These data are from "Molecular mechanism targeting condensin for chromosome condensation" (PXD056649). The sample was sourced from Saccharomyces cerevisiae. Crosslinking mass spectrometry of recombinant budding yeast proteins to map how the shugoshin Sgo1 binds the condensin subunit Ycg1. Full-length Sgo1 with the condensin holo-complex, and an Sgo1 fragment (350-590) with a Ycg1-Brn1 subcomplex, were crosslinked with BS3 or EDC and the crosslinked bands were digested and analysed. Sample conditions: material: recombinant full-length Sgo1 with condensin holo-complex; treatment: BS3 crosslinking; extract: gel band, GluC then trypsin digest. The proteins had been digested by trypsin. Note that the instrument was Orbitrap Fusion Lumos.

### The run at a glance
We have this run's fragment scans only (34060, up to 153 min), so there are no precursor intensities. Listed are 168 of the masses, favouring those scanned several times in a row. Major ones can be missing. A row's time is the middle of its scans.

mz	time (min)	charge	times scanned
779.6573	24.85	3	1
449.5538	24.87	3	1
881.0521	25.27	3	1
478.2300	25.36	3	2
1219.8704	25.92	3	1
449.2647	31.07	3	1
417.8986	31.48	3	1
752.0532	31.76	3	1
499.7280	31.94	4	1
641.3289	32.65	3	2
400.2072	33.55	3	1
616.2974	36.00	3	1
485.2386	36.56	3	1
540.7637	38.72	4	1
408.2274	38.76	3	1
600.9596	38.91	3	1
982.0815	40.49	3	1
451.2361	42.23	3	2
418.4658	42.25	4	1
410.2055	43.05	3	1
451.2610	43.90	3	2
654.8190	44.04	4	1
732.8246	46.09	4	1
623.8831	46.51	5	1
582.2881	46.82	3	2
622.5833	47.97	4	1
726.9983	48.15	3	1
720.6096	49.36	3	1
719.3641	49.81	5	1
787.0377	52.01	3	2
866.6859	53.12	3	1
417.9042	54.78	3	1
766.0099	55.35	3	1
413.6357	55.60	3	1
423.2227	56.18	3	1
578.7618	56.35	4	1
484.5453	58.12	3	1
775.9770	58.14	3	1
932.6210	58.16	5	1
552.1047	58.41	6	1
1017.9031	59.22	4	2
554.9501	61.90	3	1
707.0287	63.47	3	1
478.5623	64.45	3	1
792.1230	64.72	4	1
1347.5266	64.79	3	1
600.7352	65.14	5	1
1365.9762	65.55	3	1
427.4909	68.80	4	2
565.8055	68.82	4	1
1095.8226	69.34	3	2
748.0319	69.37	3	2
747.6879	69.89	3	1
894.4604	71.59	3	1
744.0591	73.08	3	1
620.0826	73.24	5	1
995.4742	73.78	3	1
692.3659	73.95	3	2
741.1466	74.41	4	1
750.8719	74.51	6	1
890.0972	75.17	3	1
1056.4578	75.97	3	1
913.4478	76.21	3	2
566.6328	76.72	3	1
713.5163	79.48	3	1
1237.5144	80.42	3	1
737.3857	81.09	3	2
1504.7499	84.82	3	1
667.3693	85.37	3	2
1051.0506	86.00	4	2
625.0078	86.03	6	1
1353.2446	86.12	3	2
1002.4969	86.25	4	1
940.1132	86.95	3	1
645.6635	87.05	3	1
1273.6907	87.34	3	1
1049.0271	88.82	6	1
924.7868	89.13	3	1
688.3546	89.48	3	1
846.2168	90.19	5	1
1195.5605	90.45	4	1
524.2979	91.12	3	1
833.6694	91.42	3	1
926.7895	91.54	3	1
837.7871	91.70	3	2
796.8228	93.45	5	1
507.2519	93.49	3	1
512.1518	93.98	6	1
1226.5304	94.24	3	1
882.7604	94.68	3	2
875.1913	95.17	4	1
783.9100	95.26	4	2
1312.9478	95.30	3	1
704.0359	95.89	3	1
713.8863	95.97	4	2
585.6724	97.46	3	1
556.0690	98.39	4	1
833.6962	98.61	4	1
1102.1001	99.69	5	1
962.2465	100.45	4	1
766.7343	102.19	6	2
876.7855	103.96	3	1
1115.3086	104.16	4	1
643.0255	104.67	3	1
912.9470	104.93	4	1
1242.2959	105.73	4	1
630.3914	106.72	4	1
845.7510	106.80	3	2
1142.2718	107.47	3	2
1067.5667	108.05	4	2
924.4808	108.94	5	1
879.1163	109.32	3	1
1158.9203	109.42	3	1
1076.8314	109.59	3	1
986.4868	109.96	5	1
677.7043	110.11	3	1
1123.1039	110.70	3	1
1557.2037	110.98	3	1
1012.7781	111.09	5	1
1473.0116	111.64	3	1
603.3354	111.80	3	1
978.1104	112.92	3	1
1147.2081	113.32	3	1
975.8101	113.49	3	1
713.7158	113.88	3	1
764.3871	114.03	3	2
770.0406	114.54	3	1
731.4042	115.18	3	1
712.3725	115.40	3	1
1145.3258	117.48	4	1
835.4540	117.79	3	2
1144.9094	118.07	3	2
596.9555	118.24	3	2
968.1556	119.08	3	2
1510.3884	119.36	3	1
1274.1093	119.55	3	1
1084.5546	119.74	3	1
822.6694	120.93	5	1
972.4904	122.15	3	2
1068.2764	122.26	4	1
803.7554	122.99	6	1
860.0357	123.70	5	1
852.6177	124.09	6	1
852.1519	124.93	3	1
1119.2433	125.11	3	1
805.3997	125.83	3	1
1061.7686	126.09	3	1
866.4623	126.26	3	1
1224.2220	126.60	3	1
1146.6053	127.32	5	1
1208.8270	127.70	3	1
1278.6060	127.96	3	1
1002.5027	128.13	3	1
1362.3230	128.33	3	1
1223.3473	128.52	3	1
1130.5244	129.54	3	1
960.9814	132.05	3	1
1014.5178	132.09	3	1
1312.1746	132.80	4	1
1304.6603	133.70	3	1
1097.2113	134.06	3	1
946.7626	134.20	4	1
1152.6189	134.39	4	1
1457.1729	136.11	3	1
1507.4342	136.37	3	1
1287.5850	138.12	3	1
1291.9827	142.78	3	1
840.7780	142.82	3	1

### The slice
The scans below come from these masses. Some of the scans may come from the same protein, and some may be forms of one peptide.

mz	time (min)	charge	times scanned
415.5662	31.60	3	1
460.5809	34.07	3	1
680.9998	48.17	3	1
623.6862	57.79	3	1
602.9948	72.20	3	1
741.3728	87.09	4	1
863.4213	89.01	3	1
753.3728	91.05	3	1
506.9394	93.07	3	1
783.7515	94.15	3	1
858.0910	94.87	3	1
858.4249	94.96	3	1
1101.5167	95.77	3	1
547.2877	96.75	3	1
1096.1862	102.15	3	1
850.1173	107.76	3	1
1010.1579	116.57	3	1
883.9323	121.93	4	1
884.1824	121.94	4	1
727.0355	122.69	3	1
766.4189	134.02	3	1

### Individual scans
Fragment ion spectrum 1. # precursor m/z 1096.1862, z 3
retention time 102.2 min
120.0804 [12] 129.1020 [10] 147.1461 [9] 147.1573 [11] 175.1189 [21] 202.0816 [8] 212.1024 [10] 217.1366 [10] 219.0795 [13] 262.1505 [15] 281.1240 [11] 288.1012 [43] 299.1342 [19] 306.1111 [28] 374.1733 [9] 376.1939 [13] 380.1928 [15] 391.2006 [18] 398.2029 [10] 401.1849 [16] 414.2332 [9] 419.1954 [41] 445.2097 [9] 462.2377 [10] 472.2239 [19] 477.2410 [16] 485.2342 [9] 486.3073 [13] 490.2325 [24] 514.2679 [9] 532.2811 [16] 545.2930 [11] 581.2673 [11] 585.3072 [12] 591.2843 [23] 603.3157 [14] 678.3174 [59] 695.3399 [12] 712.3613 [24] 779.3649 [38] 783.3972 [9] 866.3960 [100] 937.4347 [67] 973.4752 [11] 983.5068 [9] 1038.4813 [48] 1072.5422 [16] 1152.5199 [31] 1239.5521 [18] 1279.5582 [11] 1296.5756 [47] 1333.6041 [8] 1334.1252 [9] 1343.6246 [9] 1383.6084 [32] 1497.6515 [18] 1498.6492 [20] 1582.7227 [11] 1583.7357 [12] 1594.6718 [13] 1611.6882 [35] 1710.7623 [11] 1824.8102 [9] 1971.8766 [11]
Fragment ions: y1 +R at 175.12; y2 +S at 262.15; y3 +N at 376.19; y4 +T at 477.24; y5 +N at 591.28; y6 +S at 678.32; y7 +T at 779.36; y8 +S at 866.40; y9 +A at 937.43; y10 +T at 1038.48; y11 +N at 1152.52; y12 +S at 1239.55; y13 +G at 1296.58; y14 +S at 1383.61; y15 +N at 1497.65; y16 +N at 1611.69; y17 +V at 1710.76; y18 +N at 1824.81; y19 +F at 1971.88; b3 +SSM at 306.11; b4 +I at 419.20; b5 +L at 532.28; b6 +A at 603.32; y13-NH3 at 1279.56; y16-NH3 at 1594.67; y26-NH3²⁺ at 1333.60; b3-H2O at 288.10; b4-H2O at 401.18; b5-H2O at 514.27; b6-H2O at 585.31; a4 at 391.20; int(NS) at 202.08; int(PN) at 212.10; int(SM) at 219.08; int(PNS-H2O) at 281.12; int(PNS) at 299.13; int(PNSV) at 398.20; int(VSNI) at 414.23; int(SNIF) at 462.24; int(PNSVS) at 485.23; F immonium at 120.08; y15 isotope at 1498.65
Putative IDs: {"SSMILAPNSVSNIFNVNNSGSNTASTSNTNSR with an M+1 precursor": "confident, 98%"}
Source protein: Transcriptional regulatory protein DOT6 (DOT6, P40059)

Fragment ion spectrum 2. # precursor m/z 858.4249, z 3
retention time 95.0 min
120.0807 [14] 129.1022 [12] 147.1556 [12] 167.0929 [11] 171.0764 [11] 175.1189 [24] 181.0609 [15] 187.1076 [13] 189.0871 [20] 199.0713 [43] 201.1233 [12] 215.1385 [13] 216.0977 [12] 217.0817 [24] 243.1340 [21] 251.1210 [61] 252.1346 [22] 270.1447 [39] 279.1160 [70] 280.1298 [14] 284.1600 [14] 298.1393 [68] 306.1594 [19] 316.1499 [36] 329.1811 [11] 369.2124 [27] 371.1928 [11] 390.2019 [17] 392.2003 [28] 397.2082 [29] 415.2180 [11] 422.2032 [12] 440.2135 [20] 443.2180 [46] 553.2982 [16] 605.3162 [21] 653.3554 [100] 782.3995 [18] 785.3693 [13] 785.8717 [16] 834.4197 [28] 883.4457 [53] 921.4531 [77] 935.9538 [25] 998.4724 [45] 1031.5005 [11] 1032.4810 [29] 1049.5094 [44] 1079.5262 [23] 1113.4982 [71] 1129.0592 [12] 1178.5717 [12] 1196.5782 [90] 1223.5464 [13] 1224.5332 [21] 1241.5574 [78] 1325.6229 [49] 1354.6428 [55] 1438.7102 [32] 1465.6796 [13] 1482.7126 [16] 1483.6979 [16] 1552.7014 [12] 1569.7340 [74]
Fragment ions: y1 +R at 175.12; y2 +M at 306.16; y3 +H at 443.22; y5 +PI at 653.36; y6 +E at 782.40; y7 +T at 883.45; y8 +D at 998.47; y9 +D at 1113.50; y10 +Q at 1241.56; y11 +L at 1354.64; y12 +Q at 1482.71; y13 +S at 1569.73; y13²⁺ at 785.37; y16²⁺ +STI at 935.95; y19²⁺ +STV at 1079.53; y20²⁺ +V at 1129.06; b2 +ES at 217.08; b3 +V at 316.15; b4 +V at 415.22; y4-NH3²⁺ at 270.14; y10-H2O at 1223.55; y10-NH3 at 1224.53; y12-NH3 at 1465.68; y13-NH3 at 1552.70; b2-H2O at 199.07; b3-H2O at 298.14; b4-H2O at 397.21; a2 at 189.09; int(SV) at 187.11; int(TV) at 201.12; int(TI) at 215.14; int(SQ) at 216.10; int(ISQ) at 329.18; y13²⁺ isotope at 785.87
Putative IDs: {"ESVVSTVSTISQLQDDTEPIHMR with an M+1 precursor": "confident, 99%"}
Source protein: Metallothionein expression activator (ACE2, P21192)

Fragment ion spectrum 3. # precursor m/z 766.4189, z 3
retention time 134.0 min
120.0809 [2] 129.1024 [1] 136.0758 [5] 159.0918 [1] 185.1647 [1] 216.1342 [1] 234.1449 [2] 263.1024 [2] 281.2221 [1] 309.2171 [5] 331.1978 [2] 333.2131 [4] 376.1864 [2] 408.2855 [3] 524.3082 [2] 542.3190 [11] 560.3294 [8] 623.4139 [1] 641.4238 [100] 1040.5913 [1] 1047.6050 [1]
Fragment ions: y2 +SK at 234.14; y3 +P at 331.20; y9 at 1040.59; b2 +FD at 263.10; b3 +L at 376.19; y1-H2O at 129.10; y2-H2O at 216.13; F immonium at 120.08; Y immonium at 136.08
Putative IDs: {"FDLLYYINTLAQHILFPSK with an M+1 precursor": "probable, 90%"}
Source protein: Transposon Ty1-MR2 Gag-Pol polyprotein (TY1B-MR2, Q04670) (or a close relative)

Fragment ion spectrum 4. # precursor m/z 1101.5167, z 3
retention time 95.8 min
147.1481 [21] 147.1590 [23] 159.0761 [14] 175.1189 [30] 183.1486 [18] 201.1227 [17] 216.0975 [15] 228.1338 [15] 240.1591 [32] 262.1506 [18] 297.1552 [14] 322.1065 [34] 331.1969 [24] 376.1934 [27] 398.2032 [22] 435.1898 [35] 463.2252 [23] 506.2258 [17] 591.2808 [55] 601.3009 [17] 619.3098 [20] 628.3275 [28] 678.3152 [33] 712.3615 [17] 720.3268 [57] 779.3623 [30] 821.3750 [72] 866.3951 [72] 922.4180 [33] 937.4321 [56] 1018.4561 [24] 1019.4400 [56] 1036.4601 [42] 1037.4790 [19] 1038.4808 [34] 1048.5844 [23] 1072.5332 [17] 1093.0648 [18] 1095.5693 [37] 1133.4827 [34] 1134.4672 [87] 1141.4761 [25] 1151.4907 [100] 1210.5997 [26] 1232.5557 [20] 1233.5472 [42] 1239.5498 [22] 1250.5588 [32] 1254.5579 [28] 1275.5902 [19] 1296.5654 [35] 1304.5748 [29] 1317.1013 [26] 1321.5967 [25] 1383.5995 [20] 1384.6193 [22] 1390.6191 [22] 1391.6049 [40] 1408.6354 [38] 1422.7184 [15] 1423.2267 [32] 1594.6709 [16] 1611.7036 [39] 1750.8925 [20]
Fragment ions: y1 +R at 175.12; y2 +S at 262.15; y3 +N at 376.19; y5 +NT at 591.28; y6 +S at 678.32; y7 +T at 779.36; y8 +S at 866.40; y9 +A at 937.43; y10 +T at 1038.48; y12 +SN at 1239.55; y13 +G at 1296.57; y14 +S at 1383.60; y16 +NN at 1611.70; b3 +SSM[Oxidation] at 322.11; b4 +I at 435.19; b6 +LA at 619.31; y16-NH3 at 1594.67; b6-H2O at 601.30; int(PNSV) at 398.20
Putative IDs: {"SSM[Oxidation]ILAPNSVSNIFNVNNSGSNTASTSNTNSR with an M+1 precursor": "probable, 95%"}
Source protein: Transcriptional regulatory protein DOT6 (DOT6, P40059)

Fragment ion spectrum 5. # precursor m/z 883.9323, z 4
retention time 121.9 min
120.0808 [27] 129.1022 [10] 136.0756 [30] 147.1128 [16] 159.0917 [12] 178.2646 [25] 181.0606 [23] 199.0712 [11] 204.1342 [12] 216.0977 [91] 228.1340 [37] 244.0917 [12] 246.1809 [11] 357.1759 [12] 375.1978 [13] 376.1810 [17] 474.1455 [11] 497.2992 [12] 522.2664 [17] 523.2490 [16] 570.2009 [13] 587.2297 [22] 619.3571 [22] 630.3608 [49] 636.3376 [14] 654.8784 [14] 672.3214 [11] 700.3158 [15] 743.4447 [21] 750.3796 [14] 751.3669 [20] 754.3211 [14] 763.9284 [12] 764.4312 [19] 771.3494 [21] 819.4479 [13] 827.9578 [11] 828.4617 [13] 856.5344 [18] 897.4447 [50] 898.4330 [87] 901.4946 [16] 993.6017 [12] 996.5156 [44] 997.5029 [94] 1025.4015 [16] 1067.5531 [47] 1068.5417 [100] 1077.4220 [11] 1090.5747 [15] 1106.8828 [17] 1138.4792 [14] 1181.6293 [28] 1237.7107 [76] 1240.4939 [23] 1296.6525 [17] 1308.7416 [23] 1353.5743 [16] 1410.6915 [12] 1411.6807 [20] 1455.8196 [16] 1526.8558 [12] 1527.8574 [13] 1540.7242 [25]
Fragment ions: y1 +K at 147.11; y2 +V at 246.18; y5 +PTW at 630.36; y6 +L at 743.44; y7 +L at 856.53; y8 +H at 993.60; y8²⁺ at 497.30; y10 +PF at 1237.71; y10²⁺ at 619.36; y11 +A at 1308.74; y11²⁺ at 654.88; y12 +F at 1455.82; y13 +A at 1526.86; y13²⁺ at 763.93; y14²⁺ +Q at 827.96; y15²⁺ +F at 901.49; y18²⁺ +YNT at 1090.57; b2 +SQ at 216.10; b9 at 1077.42; b10 +Y at 1240.49; b11 +I at 1353.57; y1-H2O at 129.10; b2-NH3 at 199.07; F immonium at 120.08; Y immonium at 136.08; W immonium at 159.09; y13²⁺ isotope at 764.43; y14²⁺ isotope at 828.46; y13 isotope at 1527.86
Putative IDs: {"SQMTYEEHAYIYNTFQAFAPFHLLPTWVK": "confident, 99%"}
Source protein: Transposon Ty2-F Gag-Pol polyprotein (TY2B-F, P0CX63) (or a close relative)

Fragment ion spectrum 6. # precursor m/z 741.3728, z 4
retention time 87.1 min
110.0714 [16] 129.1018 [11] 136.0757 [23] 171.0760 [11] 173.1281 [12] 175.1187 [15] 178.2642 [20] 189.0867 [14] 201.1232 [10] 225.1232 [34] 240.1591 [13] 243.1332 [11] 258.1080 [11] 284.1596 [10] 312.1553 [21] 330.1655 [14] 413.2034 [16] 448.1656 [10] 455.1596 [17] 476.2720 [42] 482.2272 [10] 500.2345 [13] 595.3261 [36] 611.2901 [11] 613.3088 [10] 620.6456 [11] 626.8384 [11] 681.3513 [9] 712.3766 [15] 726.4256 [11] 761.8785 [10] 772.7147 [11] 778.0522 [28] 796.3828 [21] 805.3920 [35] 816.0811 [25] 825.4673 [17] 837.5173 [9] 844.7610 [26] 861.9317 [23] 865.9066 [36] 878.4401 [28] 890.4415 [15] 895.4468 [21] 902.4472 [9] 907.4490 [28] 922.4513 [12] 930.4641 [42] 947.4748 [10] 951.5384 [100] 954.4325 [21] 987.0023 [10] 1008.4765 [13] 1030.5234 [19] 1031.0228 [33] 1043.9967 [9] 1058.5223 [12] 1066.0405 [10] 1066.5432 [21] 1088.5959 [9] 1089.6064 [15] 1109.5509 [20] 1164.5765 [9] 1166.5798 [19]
Fragment ions: y1 +R at 175.12; y6 at 726.43; y8 +PQ at 951.54; y8²⁺ at 476.27; y9 +H at 1088.60; y10²⁺ +T at 595.33; y13²⁺ +SMD at 761.88; y14²⁺ +S at 805.39; y15²⁺ +L at 861.93; y16²⁺ +H at 930.46; y16³⁺ at 620.65; y17²⁺ +I at 987.00; y18²⁺ +S at 1030.52; y19²⁺ +A at 1066.04; y20²⁺ +S at 1109.55; y21²⁺ +N at 1166.58; y21³⁺ at 778.05; y23³⁺ +SL at 844.76; y24³⁺ +T at 878.44; y25³⁺ +S at 907.45; b2 +[Acetyl]-SI at 243.13; b3 +S at 330.17; y14-H2O²⁺ at 796.38; b2-H2O at 225.12; b3-H2O at 312.16; b4-H2O at 413.20; b5-H2O at 500.23; int(ST-H2O) at 171.08; int(IS-CO) at 173.13; int(ST) at 189.09; int(IS) at 201.12; H immonium at 110.07; y18²⁺ isotope at 1031.02; y19²⁺ isotope at 1066.54
Putative IDs: {"[Acetyl]-SISTSLNSASIHLSSMDTHPQLHSLTR": "confident, 99%"}
Source protein: Transcriptional regulatory protein DOT6 (DOT6, P40059)

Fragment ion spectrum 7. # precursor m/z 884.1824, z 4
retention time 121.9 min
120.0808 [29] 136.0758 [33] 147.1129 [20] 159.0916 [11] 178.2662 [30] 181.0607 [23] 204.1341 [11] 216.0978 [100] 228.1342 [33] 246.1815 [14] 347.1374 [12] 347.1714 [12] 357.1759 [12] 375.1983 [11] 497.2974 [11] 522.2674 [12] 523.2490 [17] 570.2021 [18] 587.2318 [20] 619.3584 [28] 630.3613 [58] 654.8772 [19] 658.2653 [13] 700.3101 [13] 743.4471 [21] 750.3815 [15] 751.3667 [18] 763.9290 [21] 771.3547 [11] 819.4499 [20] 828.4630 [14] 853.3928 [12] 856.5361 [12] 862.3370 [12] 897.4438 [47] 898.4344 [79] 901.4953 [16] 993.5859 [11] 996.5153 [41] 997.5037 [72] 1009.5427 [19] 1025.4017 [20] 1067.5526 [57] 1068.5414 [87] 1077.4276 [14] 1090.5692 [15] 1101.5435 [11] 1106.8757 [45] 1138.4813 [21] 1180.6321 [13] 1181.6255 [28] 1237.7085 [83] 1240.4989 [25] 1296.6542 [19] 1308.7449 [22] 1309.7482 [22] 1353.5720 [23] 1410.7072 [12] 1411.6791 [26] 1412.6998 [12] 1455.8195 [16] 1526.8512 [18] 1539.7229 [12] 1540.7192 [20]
Fragment ions: y1 +K at 147.11; y2 +V at 246.18; y5 +PTW at 630.36; y6 +L at 743.45; y7 +L at 856.54; y8 +H at 993.59; y8²⁺ at 497.30; y10 +PF at 1237.71; y10²⁺ at 619.36; y11 +A at 1308.74; y11²⁺ at 654.88; y12 +F at 1455.82; y13 +A at 1526.85; y13²⁺ at 763.93; y15²⁺ +FQ at 901.50; y18²⁺ +YNT at 1090.57; b2 +SQ at 216.10; b3 +M at 347.14; b9 at 1077.43; b10 +Y at 1240.50; b11 +I at 1353.57; y14-NH3²⁺ at 819.45; int(FQA) at 347.17; F immonium at 120.08; Y immonium at 136.08; W immonium at 159.09; y11 isotope at 1309.75
Putative IDs: {"SQMTYEEHAYIYNTFQAFAPFHLLPTWVK with an M+1 precursor": "confident, 99%"}
Source protein: Transposon Ty2-F Gag-Pol polyprotein (TY2B-F, P0CX63) (or a close relative)

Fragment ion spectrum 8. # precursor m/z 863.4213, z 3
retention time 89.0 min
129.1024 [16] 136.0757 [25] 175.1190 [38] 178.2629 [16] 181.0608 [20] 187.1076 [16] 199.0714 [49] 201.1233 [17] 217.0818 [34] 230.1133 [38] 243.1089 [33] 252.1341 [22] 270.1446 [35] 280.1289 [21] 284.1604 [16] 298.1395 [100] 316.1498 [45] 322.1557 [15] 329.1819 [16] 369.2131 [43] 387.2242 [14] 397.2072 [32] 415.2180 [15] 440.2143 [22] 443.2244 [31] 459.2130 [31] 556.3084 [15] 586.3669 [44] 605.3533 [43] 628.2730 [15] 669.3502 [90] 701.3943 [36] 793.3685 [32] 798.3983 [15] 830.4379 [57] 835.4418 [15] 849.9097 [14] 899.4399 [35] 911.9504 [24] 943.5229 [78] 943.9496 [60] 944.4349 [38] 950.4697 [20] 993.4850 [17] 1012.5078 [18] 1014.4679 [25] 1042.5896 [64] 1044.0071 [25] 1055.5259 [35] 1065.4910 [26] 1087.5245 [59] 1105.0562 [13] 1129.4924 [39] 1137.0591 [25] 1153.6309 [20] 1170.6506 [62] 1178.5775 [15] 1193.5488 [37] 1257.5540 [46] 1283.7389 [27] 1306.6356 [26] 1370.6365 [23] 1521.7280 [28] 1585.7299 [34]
Fragment ions: y1 +R at 175.12; y2 +M[Oxidation] at 322.16; y3 +H at 459.21; y3²⁺ at 230.11; y5 +PI at 669.35; y6 +E at 798.40; y7 +T at 899.44; y8 +D at 1014.47; y9 +D at 1129.49; y10 +Q at 1257.55; y11 +L at 1370.64; y13 +SQ at 1585.73; y13²⁺ at 793.37; y14²⁺ +I at 849.91; y16²⁺ +ST at 943.95; y17²⁺ +V at 993.49; y18²⁺ +T at 1044.01; y19²⁺ +S at 1087.52; y20²⁺ +V at 1137.06; b2 +ES at 217.08; b3 +V at 316.15; b4 +V at 415.22; y5-CH4SO at 605.35; y7-CH4SO at 835.44; y8-CH4SO at 950.47; y9-CH4SO at 1065.49; y10-CH4SO at 1193.55; y11-CH4SO at 1306.64; y13-CH4SO at 1521.73; y16-CH4SO²⁺ at 911.95; y19-CH4SO²⁺ at 1055.53; y20-CH4SO²⁺ at 1105.06; b2-H2O at 199.07; b3-H2O at 298.14; b4-H2O at 397.21; a4 at 387.22; int(SV) at 187.11; int(TV) at 201.12; int(ISQ) at 329.18
Putative IDs: {"ESVVSTVSTISQLQDDTEPIHM[Oxidation]R": "confident, 99%"}
Source protein: Metallothionein expression activator (ACE2, P21192)

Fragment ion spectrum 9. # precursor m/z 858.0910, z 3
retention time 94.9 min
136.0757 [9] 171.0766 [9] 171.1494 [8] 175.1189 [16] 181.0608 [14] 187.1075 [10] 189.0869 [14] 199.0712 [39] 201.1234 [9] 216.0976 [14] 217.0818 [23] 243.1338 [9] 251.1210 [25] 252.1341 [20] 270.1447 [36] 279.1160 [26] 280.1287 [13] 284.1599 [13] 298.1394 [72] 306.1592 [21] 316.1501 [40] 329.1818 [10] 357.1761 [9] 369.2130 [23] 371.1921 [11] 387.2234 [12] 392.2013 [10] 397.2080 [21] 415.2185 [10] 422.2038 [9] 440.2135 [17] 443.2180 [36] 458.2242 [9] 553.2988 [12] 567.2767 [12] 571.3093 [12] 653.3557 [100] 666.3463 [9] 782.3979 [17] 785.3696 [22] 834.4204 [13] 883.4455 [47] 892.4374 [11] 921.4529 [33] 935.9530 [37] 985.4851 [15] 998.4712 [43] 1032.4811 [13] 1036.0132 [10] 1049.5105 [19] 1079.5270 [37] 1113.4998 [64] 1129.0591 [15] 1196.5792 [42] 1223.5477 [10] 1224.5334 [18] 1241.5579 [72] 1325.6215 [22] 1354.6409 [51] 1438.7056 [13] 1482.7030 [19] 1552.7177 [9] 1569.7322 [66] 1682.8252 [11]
Relative to scan 8, the neutral mass is about 15.99 Da lighter. Recurring here: that scan's b2, b3, b4 and y1. Moved by the same mass: that scan's y2 to 306.16, y3 to 443.22, y5 to 653.36, y6 to 782.40, y7 to 883.45.
Fragment ions: y1 +R at 175.12; y2 +M at 306.16; y3 +H at 443.22; y5 +PI at 653.36; y6 +E at 782.40; y7 +T at 883.45; y8 +D at 998.47; y9 +D at 1113.50; y10 +Q at 1241.56; y11 +L at 1354.64; y12 +Q at 1482.70; y13 +S at 1569.73; y13²⁺ at 785.37; y14 +I at 1682.83; y15²⁺ +T at 892.44; y16²⁺ +S at 935.95; y17²⁺ +V at 985.49; y18²⁺ +T at 1036.01; y19²⁺ +S at 1079.53; y20²⁺ +V at 1129.06; b2 +ES at 217.08; b3 +V at 316.15; b4 +V at 415.22; y4-NH3²⁺ at 270.14; y10-H2O at 1223.55; y10-NH3 at 1224.53; y13-NH3 at 1552.72; b2-H2O at 199.07; b3-H2O at 298.14; b4-H2O at 397.21; a2 at 189.09; a4 at 387.22; int(SV) at 187.11; int(TV) at 201.12; int(SQ) at 216.10; int(ISQ) at 329.18; int(LQD) at 357.18
Putative IDs: {"ESVVSTVSTISQLQDDTEPIHMR": "confident, 99%"}
Source protein: Metallothionein expression activator (ACE2, P21192)

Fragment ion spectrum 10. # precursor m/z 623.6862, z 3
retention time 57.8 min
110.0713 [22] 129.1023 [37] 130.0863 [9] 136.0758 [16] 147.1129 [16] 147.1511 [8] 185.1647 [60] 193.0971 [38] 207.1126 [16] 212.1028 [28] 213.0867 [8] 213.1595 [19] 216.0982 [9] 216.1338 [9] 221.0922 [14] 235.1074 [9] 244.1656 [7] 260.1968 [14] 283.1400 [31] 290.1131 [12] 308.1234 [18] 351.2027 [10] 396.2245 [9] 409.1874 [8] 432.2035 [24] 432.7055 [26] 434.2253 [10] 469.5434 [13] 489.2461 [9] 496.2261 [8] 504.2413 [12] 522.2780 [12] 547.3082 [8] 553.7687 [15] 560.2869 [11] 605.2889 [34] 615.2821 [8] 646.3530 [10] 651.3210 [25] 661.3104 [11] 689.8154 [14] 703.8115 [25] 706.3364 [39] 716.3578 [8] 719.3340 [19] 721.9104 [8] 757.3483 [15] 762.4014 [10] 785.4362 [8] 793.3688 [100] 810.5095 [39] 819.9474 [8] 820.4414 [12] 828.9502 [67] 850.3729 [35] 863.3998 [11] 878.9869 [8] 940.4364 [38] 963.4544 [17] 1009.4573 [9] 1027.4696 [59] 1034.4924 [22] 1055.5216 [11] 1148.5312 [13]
Fragment ions: y1 +K at 147.11; y2 +L at 260.20; y8 at 810.51; y16²⁺ at 785.44; y17²⁺ +S at 828.95; b2 +LV at 213.16; y1-H2O at 129.10; y1-NH3 at 130.09; y17-H2O²⁺ at 819.95; y17-NH3²⁺ at 820.44; a2 at 185.16; int(SGA) at 216.10
Putative IDs: {"LVSGATNSNSKPGSPVILK": "probable, 90%"}
Source protein: Metallothionein expression activator (ACE2, P21192)

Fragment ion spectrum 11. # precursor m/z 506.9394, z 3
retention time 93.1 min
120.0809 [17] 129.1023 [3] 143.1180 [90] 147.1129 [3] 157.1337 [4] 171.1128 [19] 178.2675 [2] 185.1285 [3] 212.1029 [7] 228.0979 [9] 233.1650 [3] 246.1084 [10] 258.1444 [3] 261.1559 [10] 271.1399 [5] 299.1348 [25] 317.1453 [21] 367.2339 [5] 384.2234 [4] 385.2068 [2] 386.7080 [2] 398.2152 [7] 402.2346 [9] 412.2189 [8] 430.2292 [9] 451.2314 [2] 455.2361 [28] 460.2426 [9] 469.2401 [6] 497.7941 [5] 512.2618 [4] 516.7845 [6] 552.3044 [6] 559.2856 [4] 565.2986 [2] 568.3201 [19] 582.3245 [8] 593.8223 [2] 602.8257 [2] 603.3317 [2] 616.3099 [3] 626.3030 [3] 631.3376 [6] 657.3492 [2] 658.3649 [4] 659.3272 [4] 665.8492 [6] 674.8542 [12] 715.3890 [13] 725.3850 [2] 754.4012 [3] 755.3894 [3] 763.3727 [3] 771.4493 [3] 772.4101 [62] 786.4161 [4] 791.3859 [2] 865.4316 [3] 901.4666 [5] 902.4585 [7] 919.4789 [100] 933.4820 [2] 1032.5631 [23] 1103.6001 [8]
Fragment ions: y1 +K at 147.11; y2 +N at 261.16; y3 +H at 398.22; y4 +G at 455.24; y5 +L at 568.32; y6 +F at 715.39; y7 +G at 772.41; y7²⁺ at 386.71; y8 +F at 919.48; y8²⁺ at 460.24; y9 +I at 1032.56; y9²⁺ at 516.78; y10 +A at 1103.60; y10²⁺ at 552.30; y11²⁺ +T at 602.83; y12²⁺ +G at 631.34; y13²⁺ +S at 674.85; b2 +GL at 171.11; b3 +S at 258.14; y1-H2O at 129.10; y7-NH3 at 755.39; y8-NH3 at 902.46; y11-H2O²⁺ at 593.82; y13-H2O²⁺ at 665.85; b6-H2O at 469.24; b7-H2O at 582.32; b9-H2O at 786.42; b10-H2O at 933.48; a2 at 143.12; int(AI-CO) at 157.13; int(AI) at 185.13; int(SGT-H2O) at 228.10; int(SGT) at 246.11; int(SGTA) at 317.15; F immonium at 120.08; y11²⁺ isotope at 603.33
Putative IDs: {"GLSGTAIFGFLGHNK": "confident, 99%"}
Source protein: Metallothionein expression activator (ACE2, P21192)

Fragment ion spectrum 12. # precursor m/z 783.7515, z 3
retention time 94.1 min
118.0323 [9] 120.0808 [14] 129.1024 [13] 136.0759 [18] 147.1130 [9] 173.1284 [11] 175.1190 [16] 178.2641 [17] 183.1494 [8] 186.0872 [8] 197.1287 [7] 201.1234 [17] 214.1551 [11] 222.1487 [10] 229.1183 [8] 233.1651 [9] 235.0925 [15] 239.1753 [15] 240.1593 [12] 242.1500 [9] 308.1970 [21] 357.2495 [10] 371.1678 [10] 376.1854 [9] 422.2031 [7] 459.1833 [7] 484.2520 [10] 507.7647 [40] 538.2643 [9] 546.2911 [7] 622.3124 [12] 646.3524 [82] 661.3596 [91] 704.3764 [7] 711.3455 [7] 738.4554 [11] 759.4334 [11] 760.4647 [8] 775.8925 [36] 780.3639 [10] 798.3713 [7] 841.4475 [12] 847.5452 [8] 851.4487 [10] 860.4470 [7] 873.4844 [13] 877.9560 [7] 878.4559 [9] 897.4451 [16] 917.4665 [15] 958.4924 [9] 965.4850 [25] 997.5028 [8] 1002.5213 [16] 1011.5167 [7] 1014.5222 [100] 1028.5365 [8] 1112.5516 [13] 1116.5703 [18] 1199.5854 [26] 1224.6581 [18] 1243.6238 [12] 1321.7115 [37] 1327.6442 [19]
Fragment ions: y1 +K at 147.11; y3 +PI at 357.25; y8 at 860.45; y9 +G at 917.47; y10 +P at 1014.52; y10²⁺ at 507.76; y12 +PI at 1224.66; y13 +P at 1321.71; y13²⁺ at 661.36; b2 +NA at 186.09; b4 +NA at 371.17; b5 +L at 484.25; b11 at 1028.54; y1-H2O at 129.10; y10-NH3 at 997.50; b6-NH3 at 538.26; b8-H2O at 711.35; b9-H2O at 798.37; b10-H2O at 897.45; b11-NH3 at 1011.52; int(LPP) at 308.20
Putative IDs: {"NANALASSSVLPPIPGSSNNTPIK": "probable, 90%"}
Source protein: Metallothionein expression activator (ACE2, P21192)

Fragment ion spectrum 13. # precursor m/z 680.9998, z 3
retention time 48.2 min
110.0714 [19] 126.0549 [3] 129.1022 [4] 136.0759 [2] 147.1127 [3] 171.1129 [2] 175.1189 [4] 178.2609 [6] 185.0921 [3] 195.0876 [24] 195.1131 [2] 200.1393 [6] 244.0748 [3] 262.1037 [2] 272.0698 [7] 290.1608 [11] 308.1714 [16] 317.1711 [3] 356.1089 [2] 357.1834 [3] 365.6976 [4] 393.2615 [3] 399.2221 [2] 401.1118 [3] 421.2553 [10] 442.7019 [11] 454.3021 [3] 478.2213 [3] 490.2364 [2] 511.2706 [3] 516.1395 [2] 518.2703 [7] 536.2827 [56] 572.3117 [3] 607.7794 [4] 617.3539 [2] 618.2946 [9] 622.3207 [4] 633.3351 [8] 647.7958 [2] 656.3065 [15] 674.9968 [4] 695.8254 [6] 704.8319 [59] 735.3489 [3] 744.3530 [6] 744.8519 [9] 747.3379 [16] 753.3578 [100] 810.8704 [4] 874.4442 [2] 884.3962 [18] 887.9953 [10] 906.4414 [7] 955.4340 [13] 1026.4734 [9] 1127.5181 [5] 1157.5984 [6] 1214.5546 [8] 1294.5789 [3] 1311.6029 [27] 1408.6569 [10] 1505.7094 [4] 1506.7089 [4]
Fragment ions: y1 +R at 175.12; y4 +NSN at 490.24; y5 +Q at 618.29; y6 +E at 747.34; y7 +H at 884.40; y7²⁺ at 442.70; y8 +A at 955.43; y8²⁺ at 478.22; y9 +A at 1026.47; y10 +T at 1127.52; y11 +S at 1214.55; y11²⁺ at 607.78; y12 +P at 1311.60; y12²⁺ at 656.31; y13 +P at 1408.66; y13²⁺ at 704.83; y14 +P at 1505.71; y14²⁺ at 753.36; y15²⁺ +D at 810.87; b2 +HG at 195.09; b3 +L at 308.17; b4 +L at 421.26; b5 +D at 536.28; b6 +P at 633.34; b6²⁺ at 317.17; b7²⁺ +P at 365.70; b12 at 1157.60; y12-NH3 at 1294.58; y12-NH3²⁺ at 647.80; y13-H2O²⁺ at 695.83; y14-H2O²⁺ at 744.35; y14-NH3²⁺ at 744.85; b3-H2O at 290.16; b5-H2O at 518.27; a4 at 393.26; parent-H2O³⁺ at 675.00; int(GL) at 171.11; int(PS) at 185.09; int(PP) at 195.11; int(GLLD) at 399.22; H immonium at 110.07; y14 isotope at 1506.71
Putative IDs: {"HGLLDPPPSTAAHEQNSNR": "confident, 99%"}
Source protein: Metallothionein expression activator (ACE2, P21192)

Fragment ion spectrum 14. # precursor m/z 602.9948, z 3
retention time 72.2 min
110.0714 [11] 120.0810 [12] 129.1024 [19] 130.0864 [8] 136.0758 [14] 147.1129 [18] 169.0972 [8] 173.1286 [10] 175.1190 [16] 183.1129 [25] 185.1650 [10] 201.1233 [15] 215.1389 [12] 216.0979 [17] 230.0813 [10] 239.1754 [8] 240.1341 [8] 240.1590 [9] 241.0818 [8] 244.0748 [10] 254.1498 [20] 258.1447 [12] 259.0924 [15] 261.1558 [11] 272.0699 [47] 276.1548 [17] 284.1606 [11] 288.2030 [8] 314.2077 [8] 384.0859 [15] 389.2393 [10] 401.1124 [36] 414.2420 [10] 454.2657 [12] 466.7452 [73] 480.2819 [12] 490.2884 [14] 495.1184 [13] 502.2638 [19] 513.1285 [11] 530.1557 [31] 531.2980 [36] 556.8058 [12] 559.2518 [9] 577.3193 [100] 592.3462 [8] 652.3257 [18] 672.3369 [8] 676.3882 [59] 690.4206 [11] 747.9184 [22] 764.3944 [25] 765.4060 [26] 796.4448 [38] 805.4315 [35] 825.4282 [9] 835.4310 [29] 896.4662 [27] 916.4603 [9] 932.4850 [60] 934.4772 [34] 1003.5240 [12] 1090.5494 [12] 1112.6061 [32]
Fragment ions: y1 +R at 175.12; y6 at 652.33; y7 +L at 765.41; y10 +PLH at 1112.61; y10²⁺ at 556.81; y14²⁺ at 747.92; y15²⁺ +P at 796.44; y15³⁺ at 531.30; b2 +SQ at 216.10; H immonium at 110.07
Putative IDs: {"SQPPSVVPLHLTTSTSR": "probable, 90%"}
Source protein: Phosphatidylinositol 4-phosphate 5-kinase MSS4 (MSS4, P38994)

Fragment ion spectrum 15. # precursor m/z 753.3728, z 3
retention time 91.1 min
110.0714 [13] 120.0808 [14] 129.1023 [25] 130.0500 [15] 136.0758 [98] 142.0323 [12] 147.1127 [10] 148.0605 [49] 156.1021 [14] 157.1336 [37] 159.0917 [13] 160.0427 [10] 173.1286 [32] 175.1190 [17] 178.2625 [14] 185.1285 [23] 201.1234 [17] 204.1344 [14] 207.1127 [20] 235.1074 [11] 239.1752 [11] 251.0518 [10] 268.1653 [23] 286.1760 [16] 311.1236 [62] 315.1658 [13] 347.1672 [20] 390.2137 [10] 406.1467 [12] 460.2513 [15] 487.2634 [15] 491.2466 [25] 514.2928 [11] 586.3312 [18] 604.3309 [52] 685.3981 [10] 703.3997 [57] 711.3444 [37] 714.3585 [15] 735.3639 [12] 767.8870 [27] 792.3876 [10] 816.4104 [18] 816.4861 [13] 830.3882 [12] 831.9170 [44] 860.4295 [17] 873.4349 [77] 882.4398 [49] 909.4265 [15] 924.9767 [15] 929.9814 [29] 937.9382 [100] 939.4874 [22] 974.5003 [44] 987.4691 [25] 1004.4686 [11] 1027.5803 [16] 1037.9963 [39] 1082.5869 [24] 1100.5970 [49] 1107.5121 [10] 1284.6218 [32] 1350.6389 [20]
Fragment ions: y1 +E at 148.06; y2 +Y at 311.12; y8 at 974.50; b4 at 315.17; b7 +VYH at 714.36; b13 at 1284.62; b14²⁺ +H at 711.34; b15²⁺ +L at 767.89; b16²⁺ +Q at 831.92; b17²⁺ +T at 882.44; y1-H2O at 130.05; y13-H2O²⁺ at 735.36; b17-H2O²⁺ at 873.43; b18-H2O²⁺ at 929.98; int(TIA-H2O) at 268.17; int(TIA) at 286.18; H immonium at 110.07; Y immonium at 136.08
Putative IDs: {"VSGAVYHGGDDLIHLQTIAYE": "probable, 90%"}
Source protein: Sphingosine-1-phosphate lyase (DPL1, Q05567)

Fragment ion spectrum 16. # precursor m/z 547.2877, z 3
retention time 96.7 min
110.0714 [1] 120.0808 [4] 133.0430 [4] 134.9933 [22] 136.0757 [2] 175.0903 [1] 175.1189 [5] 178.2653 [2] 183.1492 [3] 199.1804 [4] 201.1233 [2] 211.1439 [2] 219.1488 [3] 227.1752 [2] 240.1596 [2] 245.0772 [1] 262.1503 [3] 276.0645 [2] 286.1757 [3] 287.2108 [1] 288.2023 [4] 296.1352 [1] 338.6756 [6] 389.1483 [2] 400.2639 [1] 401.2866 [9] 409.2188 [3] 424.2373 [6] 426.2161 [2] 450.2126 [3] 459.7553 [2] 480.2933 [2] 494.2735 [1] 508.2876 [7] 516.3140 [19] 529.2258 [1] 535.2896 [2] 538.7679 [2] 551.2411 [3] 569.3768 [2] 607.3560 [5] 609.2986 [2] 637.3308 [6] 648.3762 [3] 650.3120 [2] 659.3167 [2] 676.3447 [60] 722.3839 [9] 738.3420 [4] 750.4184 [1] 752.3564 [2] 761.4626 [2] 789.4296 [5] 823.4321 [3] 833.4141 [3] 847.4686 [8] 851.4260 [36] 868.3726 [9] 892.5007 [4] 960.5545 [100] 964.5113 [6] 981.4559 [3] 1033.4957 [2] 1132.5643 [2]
Fragment ions: y1 +R at 175.12; y2 +L at 288.20; y3 +I at 401.29; y4 +D at 516.31; y5 +C[Carbamidomethyl] at 676.34; y5²⁺ at 338.68; y6 +I at 789.43; y8 +DE at 1033.50; y9 +V at 1132.56; b2 +LS at 201.12; b4 +AH at 409.22; b5 +V at 508.29; b6 +V at 607.36; b7 +D at 722.38; b8 +E at 851.43; b8²⁺ at 426.22; b9 +I at 964.51; y5-NH3 at 659.32; b8-H2O at 833.41; a5 at 480.29; a8 at 823.43; int(IL-CO) at 199.18; int(IL) at 227.18; int(DE) at 245.08; int(C[Carbamidomethyl]D) at 276.06; int(SAH) at 296.14; int(IC[Carbamidomethyl]D) at 389.15; H immonium at 110.07; C(cam) immonium at 133.04
Putative IDs: {"LSAHVVDEIC[Carbamidomethyl]DILR": "confident, 99%"}
Source protein: Sphingosine-1-phosphate lyase (DPL1, Q05567)

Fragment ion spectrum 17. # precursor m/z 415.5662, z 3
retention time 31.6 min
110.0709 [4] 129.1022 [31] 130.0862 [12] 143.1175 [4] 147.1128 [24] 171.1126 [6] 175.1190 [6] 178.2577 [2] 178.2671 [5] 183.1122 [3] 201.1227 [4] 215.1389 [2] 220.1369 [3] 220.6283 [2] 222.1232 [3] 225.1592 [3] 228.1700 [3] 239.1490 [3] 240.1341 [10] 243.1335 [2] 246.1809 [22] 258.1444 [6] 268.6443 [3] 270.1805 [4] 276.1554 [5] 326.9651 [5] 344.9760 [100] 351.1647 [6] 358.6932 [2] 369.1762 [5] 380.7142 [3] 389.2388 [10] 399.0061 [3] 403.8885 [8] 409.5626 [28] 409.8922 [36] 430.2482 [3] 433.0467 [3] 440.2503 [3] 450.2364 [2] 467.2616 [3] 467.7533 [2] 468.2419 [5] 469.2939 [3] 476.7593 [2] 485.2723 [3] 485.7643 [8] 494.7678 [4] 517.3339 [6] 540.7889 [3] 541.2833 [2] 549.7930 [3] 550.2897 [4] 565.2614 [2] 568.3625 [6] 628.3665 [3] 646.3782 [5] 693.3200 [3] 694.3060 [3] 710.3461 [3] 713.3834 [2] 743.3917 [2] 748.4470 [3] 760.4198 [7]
Fragment ions: y1 +K at 147.11; y2 +E at 276.16; y3 +L at 389.24; y4 +K at 517.33; y5 +E at 646.38; y6 +N at 760.42; y6²⁺ at 380.71; y7²⁺ +V at 430.25; y8²⁺ +E at 494.77; b4 at 485.27; b9²⁺ at 549.79; y1-H2O at 129.10; y1-NH3 at 130.09; y2-H2O at 258.14; y5-H2O at 628.37; y6-NH3 at 743.39; y8-H2O²⁺ at 485.76; b2-H2O at 239.15; b2-NH3 at 240.13; b3-NH3 at 369.18; b4-H2O at 467.26; b4-NH3 at 468.24; b6-H2O at 710.35; b8-NH3²⁺ at 476.76; b9-H2O²⁺ at 540.79; b9-NH3²⁺ at 541.28; parent-H2O³⁺ at 409.56; parent-NH3³⁺ at 409.89; int(LE-CO) at 215.14; int(LE) at 243.13; b9²⁺ isotope at 550.29
Putative IDs: {"QKEVNEKLEK": "confident, 99%"}
Source protein: Metallothionein expression activator (ACE2, P21192)

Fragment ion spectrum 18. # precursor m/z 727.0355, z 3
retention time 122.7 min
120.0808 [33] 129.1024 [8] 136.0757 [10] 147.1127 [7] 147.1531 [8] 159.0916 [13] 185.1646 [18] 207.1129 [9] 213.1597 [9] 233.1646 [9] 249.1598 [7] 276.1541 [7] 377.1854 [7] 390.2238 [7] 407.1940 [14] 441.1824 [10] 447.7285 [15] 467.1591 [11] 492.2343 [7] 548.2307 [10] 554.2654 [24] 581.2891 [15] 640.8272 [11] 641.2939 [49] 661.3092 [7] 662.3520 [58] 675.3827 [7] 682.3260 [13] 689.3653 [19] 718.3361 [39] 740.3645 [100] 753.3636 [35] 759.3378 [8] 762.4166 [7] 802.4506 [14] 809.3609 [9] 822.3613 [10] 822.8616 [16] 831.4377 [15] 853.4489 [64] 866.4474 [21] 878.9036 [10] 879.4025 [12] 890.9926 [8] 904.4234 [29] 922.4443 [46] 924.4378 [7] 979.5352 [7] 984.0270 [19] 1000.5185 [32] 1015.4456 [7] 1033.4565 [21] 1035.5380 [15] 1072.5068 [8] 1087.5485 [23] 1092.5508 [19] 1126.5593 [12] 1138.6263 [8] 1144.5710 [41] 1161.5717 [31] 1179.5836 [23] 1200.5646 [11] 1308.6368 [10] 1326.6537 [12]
Fragment ions: y1 +K at 147.11; y2 +E at 276.15; y3 +M at 407.19; y4 +F at 554.27; y5 +S at 641.29; y6 +V at 740.36; y7 +I at 853.45; y8 +F at 1000.52; y9 +S at 1087.55; y10 +G at 1144.57; b6 at 675.38; b7 +S at 762.42; b8 +C[Carbamidomethyl] at 922.44; b9 +L at 1035.54; b10 +G at 1092.55; b11 +S at 1179.58; b12 +F at 1326.65; y1-H2O at 129.10; y10-H2O at 1126.56; b11-H2O at 1161.57; b11-H2O²⁺ at 581.29; b12-H2O at 1308.64; int(IV-CO) at 185.16; int(IV) at 213.16; F immonium at 120.08
Putative IDs: {"LPLHVDSC[Carbamidomethyl]LGSFIVSFMEK": "confident, 99%"}
Source protein: Sphingosine-1-phosphate lyase (DPL1, Q05567)

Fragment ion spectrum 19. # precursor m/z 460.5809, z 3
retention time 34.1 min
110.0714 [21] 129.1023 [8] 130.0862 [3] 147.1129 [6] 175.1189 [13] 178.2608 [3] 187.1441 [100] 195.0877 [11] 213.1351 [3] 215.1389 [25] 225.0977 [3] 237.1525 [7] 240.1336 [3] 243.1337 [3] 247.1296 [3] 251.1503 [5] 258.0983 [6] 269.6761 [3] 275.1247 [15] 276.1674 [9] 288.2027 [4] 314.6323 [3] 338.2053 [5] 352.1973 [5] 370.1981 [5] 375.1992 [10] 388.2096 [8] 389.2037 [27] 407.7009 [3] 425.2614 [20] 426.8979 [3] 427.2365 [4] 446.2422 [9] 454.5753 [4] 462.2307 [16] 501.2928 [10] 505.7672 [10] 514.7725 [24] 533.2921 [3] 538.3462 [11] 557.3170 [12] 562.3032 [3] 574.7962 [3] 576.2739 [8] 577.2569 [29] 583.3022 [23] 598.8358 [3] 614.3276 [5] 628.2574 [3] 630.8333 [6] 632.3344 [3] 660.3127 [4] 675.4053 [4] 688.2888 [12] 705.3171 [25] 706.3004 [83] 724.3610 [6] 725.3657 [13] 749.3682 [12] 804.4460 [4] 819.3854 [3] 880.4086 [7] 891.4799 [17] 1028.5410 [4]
Fragment ions: y1 +R at 175.12; y2 +L at 288.20; y3 +H at 425.26; y3²⁺ at 213.14; y4 +I at 538.35; y4²⁺ at 269.68; y5 +H at 675.41; y5²⁺ at 338.21; y6 +E at 804.45; y7 +S at 891.48; y7²⁺ at 446.24; y8 +H at 1028.54; y8²⁺ at 514.77; y9²⁺ +H at 583.30; y9³⁺ at 389.20; y10³⁺ +I at 426.90; b2 +TI at 215.14; b3 +H at 352.20; y8-H2O²⁺ at 505.77; y10-H2O²⁺ at 630.83; a2 at 187.14; parent-H2O³⁺ at 454.58; int(HS) at 225.10; int(HH-CO) at 247.13; int(IH) at 251.15; int(HH) at 275.12; int(IHH) at 388.21; int(HIHL) at 501.29; H immonium at 110.07; y10³⁺ isotope at 427.24
Putative IDs: {"TIHHSEHIHLR": "confident, 99%"}
Source protein: Phosphatidylinositol 4-phosphate 5-kinase MSS4 (MSS4, P38994)

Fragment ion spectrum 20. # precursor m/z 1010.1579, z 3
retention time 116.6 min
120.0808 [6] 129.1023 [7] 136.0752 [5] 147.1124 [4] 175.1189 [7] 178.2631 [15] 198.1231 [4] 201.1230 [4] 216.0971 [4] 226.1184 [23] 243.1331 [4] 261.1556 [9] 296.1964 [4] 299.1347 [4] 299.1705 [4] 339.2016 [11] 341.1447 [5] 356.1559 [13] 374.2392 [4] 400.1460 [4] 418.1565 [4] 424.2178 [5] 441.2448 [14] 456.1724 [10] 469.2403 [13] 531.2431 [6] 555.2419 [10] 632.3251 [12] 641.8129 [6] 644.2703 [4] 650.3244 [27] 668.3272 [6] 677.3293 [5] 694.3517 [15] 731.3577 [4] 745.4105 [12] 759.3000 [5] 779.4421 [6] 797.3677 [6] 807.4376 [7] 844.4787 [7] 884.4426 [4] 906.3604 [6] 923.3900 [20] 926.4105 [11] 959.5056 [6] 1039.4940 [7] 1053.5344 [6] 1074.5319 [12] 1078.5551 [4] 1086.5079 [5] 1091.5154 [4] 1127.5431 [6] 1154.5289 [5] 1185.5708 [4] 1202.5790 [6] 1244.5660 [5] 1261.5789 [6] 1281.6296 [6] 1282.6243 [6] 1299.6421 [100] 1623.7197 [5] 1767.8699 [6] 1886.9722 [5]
Fragment ions: y1 +K at 147.11; y2 +N at 261.16; y3 +L at 374.24; y5 +EE at 632.33; y6 +I at 745.41; y7 +V at 844.48; y8 +D at 959.51; y9 +D at 1074.53; y10 +Q at 1202.58; y11 +P at 1299.64; y11²⁺ at 650.32; y16 at 1767.87; y16²⁺ at 884.44; y19²⁺ +PQL at 1053.53; b4 at 418.16; b5 +L at 531.24; b8 +MNF at 923.39; b11 +PQL at 1261.58; y1-H2O at 129.10; y10-NH3 at 1185.57; y11-H2O at 1281.63; y11-NH3 at 1282.62; y11-NH3²⁺ at 641.81; b4-H2O at 400.15; b6-H2O at 644.27; b7-NH3 at 759.30; b8-NH3 at 906.36; b11-NH3 at 1244.57; int(PQ-CO) at 198.12; int(SQ) at 216.10; int(PQ) at 226.12; int(IE) at 243.13; int(PSN) at 299.13; int(PQL) at 339.20; int(PQD) at 341.14; int(PSNG) at 356.16; int(PQDD) at 456.17; int(PSNGI) at 469.24; int(PQDDV) at 555.24; int(PQDDVI) at 668.33; F immonium at 120.08
Putative IDs: {"SDSQLMNFPQLPSNGIPQDDVIEELNK": "confident, 99%"}
Source protein: Sphingosine-1-phosphate lyase (DPL1, Q05567)

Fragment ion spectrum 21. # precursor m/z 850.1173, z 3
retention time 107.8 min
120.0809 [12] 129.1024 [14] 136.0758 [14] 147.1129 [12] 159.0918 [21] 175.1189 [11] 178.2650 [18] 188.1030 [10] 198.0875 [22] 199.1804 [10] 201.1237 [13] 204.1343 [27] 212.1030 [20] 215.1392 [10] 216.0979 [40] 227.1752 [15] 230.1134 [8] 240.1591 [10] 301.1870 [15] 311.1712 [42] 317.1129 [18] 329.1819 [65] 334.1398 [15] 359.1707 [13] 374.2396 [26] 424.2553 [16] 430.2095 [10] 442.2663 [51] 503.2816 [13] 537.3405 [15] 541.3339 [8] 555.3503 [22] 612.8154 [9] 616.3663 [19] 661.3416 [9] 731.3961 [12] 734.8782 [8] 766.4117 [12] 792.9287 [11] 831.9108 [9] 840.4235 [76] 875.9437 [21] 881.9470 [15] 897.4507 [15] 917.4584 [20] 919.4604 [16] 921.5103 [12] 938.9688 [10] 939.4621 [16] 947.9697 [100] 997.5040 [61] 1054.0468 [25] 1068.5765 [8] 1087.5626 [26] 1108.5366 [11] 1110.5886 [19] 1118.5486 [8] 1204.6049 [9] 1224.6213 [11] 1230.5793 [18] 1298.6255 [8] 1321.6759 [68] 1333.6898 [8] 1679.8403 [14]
Fragment ions: y1 +K at 147.11; y2 +G at 204.13; y4 +GL at 374.24; y5 +E at 503.28; y6 +I at 616.37; y7 +D at 731.40; y9 +AD at 917.46; y11 +GI at 1087.56; y12 +H at 1224.62; y12²⁺ at 612.82; y13 +P at 1321.68; y13²⁺ at 661.34; y14²⁺ +F at 734.88; y16 +PN at 1679.84; y16²⁺ at 840.42; y17²⁺ +A at 875.94; y18²⁺ +S at 919.46; y19²⁺ +G at 947.97; y20²⁺ +V at 997.50; y21²⁺ +L at 1054.05; y22²⁺ +L at 1110.59; b2 +NT at 216.10; b3 +I at 329.18; b4 +L at 442.27; b5 +L at 555.35; y1-H2O at 129.10; y16-NH3²⁺ at 831.91; y19-H2O²⁺ at 938.97; y19-NH3²⁺ at 939.46; b2-H2O at 198.09; b3-H2O at 311.17; b4-H2O at 424.26; b5-H2O at 537.34; a2 at 188.10; a3 at 301.19; int(IL-CO) at 199.18; int(PN) at 212.10; int(TI) at 215.14; int(IL) at 227.18; int(PNF) at 359.17; int(APNF) at 430.21; F immonium at 120.08
Putative IDs: {"NTILLVGSAPNFPHGIADDIEGLGK": "confident, 99%"}
Source protein: Sphingosine-1-phosphate lyase (DPL1, Q05567)

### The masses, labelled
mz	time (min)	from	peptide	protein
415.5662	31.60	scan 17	QKEVNEKLEK	ACE2
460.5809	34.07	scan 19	TIHHSEHIHLR	MSS4
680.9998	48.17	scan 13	HGLLDPPPSTAAHEQNSNR	ACE2
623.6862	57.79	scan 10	LVSGATNSNSKPGSPVILK	ACE2
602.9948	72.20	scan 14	SQPPSVVPLHLTTSTSR	MSS4
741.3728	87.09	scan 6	[Acetyl]-SISTSLNSASIHLSSMDTHPQLHSLTR	DOT6
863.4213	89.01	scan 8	ESVVSTVSTISQLQDDTEPIHM[Oxidation]R	ACE2
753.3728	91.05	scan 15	VSGAVYHGGDDLIHLQTIAYE	DPL1
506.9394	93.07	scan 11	GLSGTAIFGFLGHNK	ACE2
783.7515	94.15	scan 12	NANALASSSVLPPIPGSSNNTPIK	ACE2
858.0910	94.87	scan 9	ESVVSTVSTISQLQDDTEPIHMR	ACE2
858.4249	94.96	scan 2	ESVVSTVSTISQLQDDTEPIHMR with an M+1 precursor	ACE2
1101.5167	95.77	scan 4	SSM[Oxidation]ILAPNSVSNIFNVNNSGSNTASTSNTNSR with an M+1 precursor	DOT6
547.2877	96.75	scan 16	LSAHVVDEIC[Carbamidomethyl]DILR	DPL1
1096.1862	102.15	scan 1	SSMILAPNSVSNIFNVNNSGSNTASTSNTNSR with an M+1 precursor	DOT6
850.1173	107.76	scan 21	NTILLVGSAPNFPHGIADDIEGLGK	DPL1
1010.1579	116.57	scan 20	SDSQLMNFPQLPSNGIPQDDVIEELNK	DPL1
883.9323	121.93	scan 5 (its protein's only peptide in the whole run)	SQMTYEEHAYIYNTFQAFAPFHLLPTWVK	TY2B-F (or a close relative) (rests on one peptide)
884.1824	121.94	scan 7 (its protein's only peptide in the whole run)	SQMTYEEHAYIYNTFQAFAPFHLLPTWVK with an M+1 precursor	TY2B-F (or a close relative) (rests on one peptide)
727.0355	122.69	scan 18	LPLHVDSC[Carbamidomethyl]LGSFIVSFMEK	DPL1
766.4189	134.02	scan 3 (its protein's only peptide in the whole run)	FDLLYYINTLAQHILFPSK with an M+1 precursor	TY1B-MR2 (or a close relative) (rests on one peptide)

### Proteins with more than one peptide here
- Scans 1, 4 and 6: 2 peptides of Transcriptional regulatory protein DOT6 (DOT6, P40059). These scans cover residues 2-28 and 334-365 of its 670 residues.
- Scans 2, 8, 9, 10, 11, 12, 13 and 17: 6 peptides of Metallothionein expression activator (ACE2, P21192). These scans cover residues 120-134, 205-214, 240-258, 435-457, 466-489 and 743-761 of its 770 residues.
- Scans 14 and 19: 2 peptides of Phosphatidylinositol 4-phosphate 5-kinase MSS4 (MSS4, P38994). These scans cover residues 6-22 and 497-507 of its 779 residues.
- Scans 15, 16, 18, 20 and 21: 5 peptides of Sphingosine-1-phosphate lyase (DPL1, Q05567). These scans cover residues 128-154, 169-189, 306-330, 337-355 and 518-531 of its 589 residues.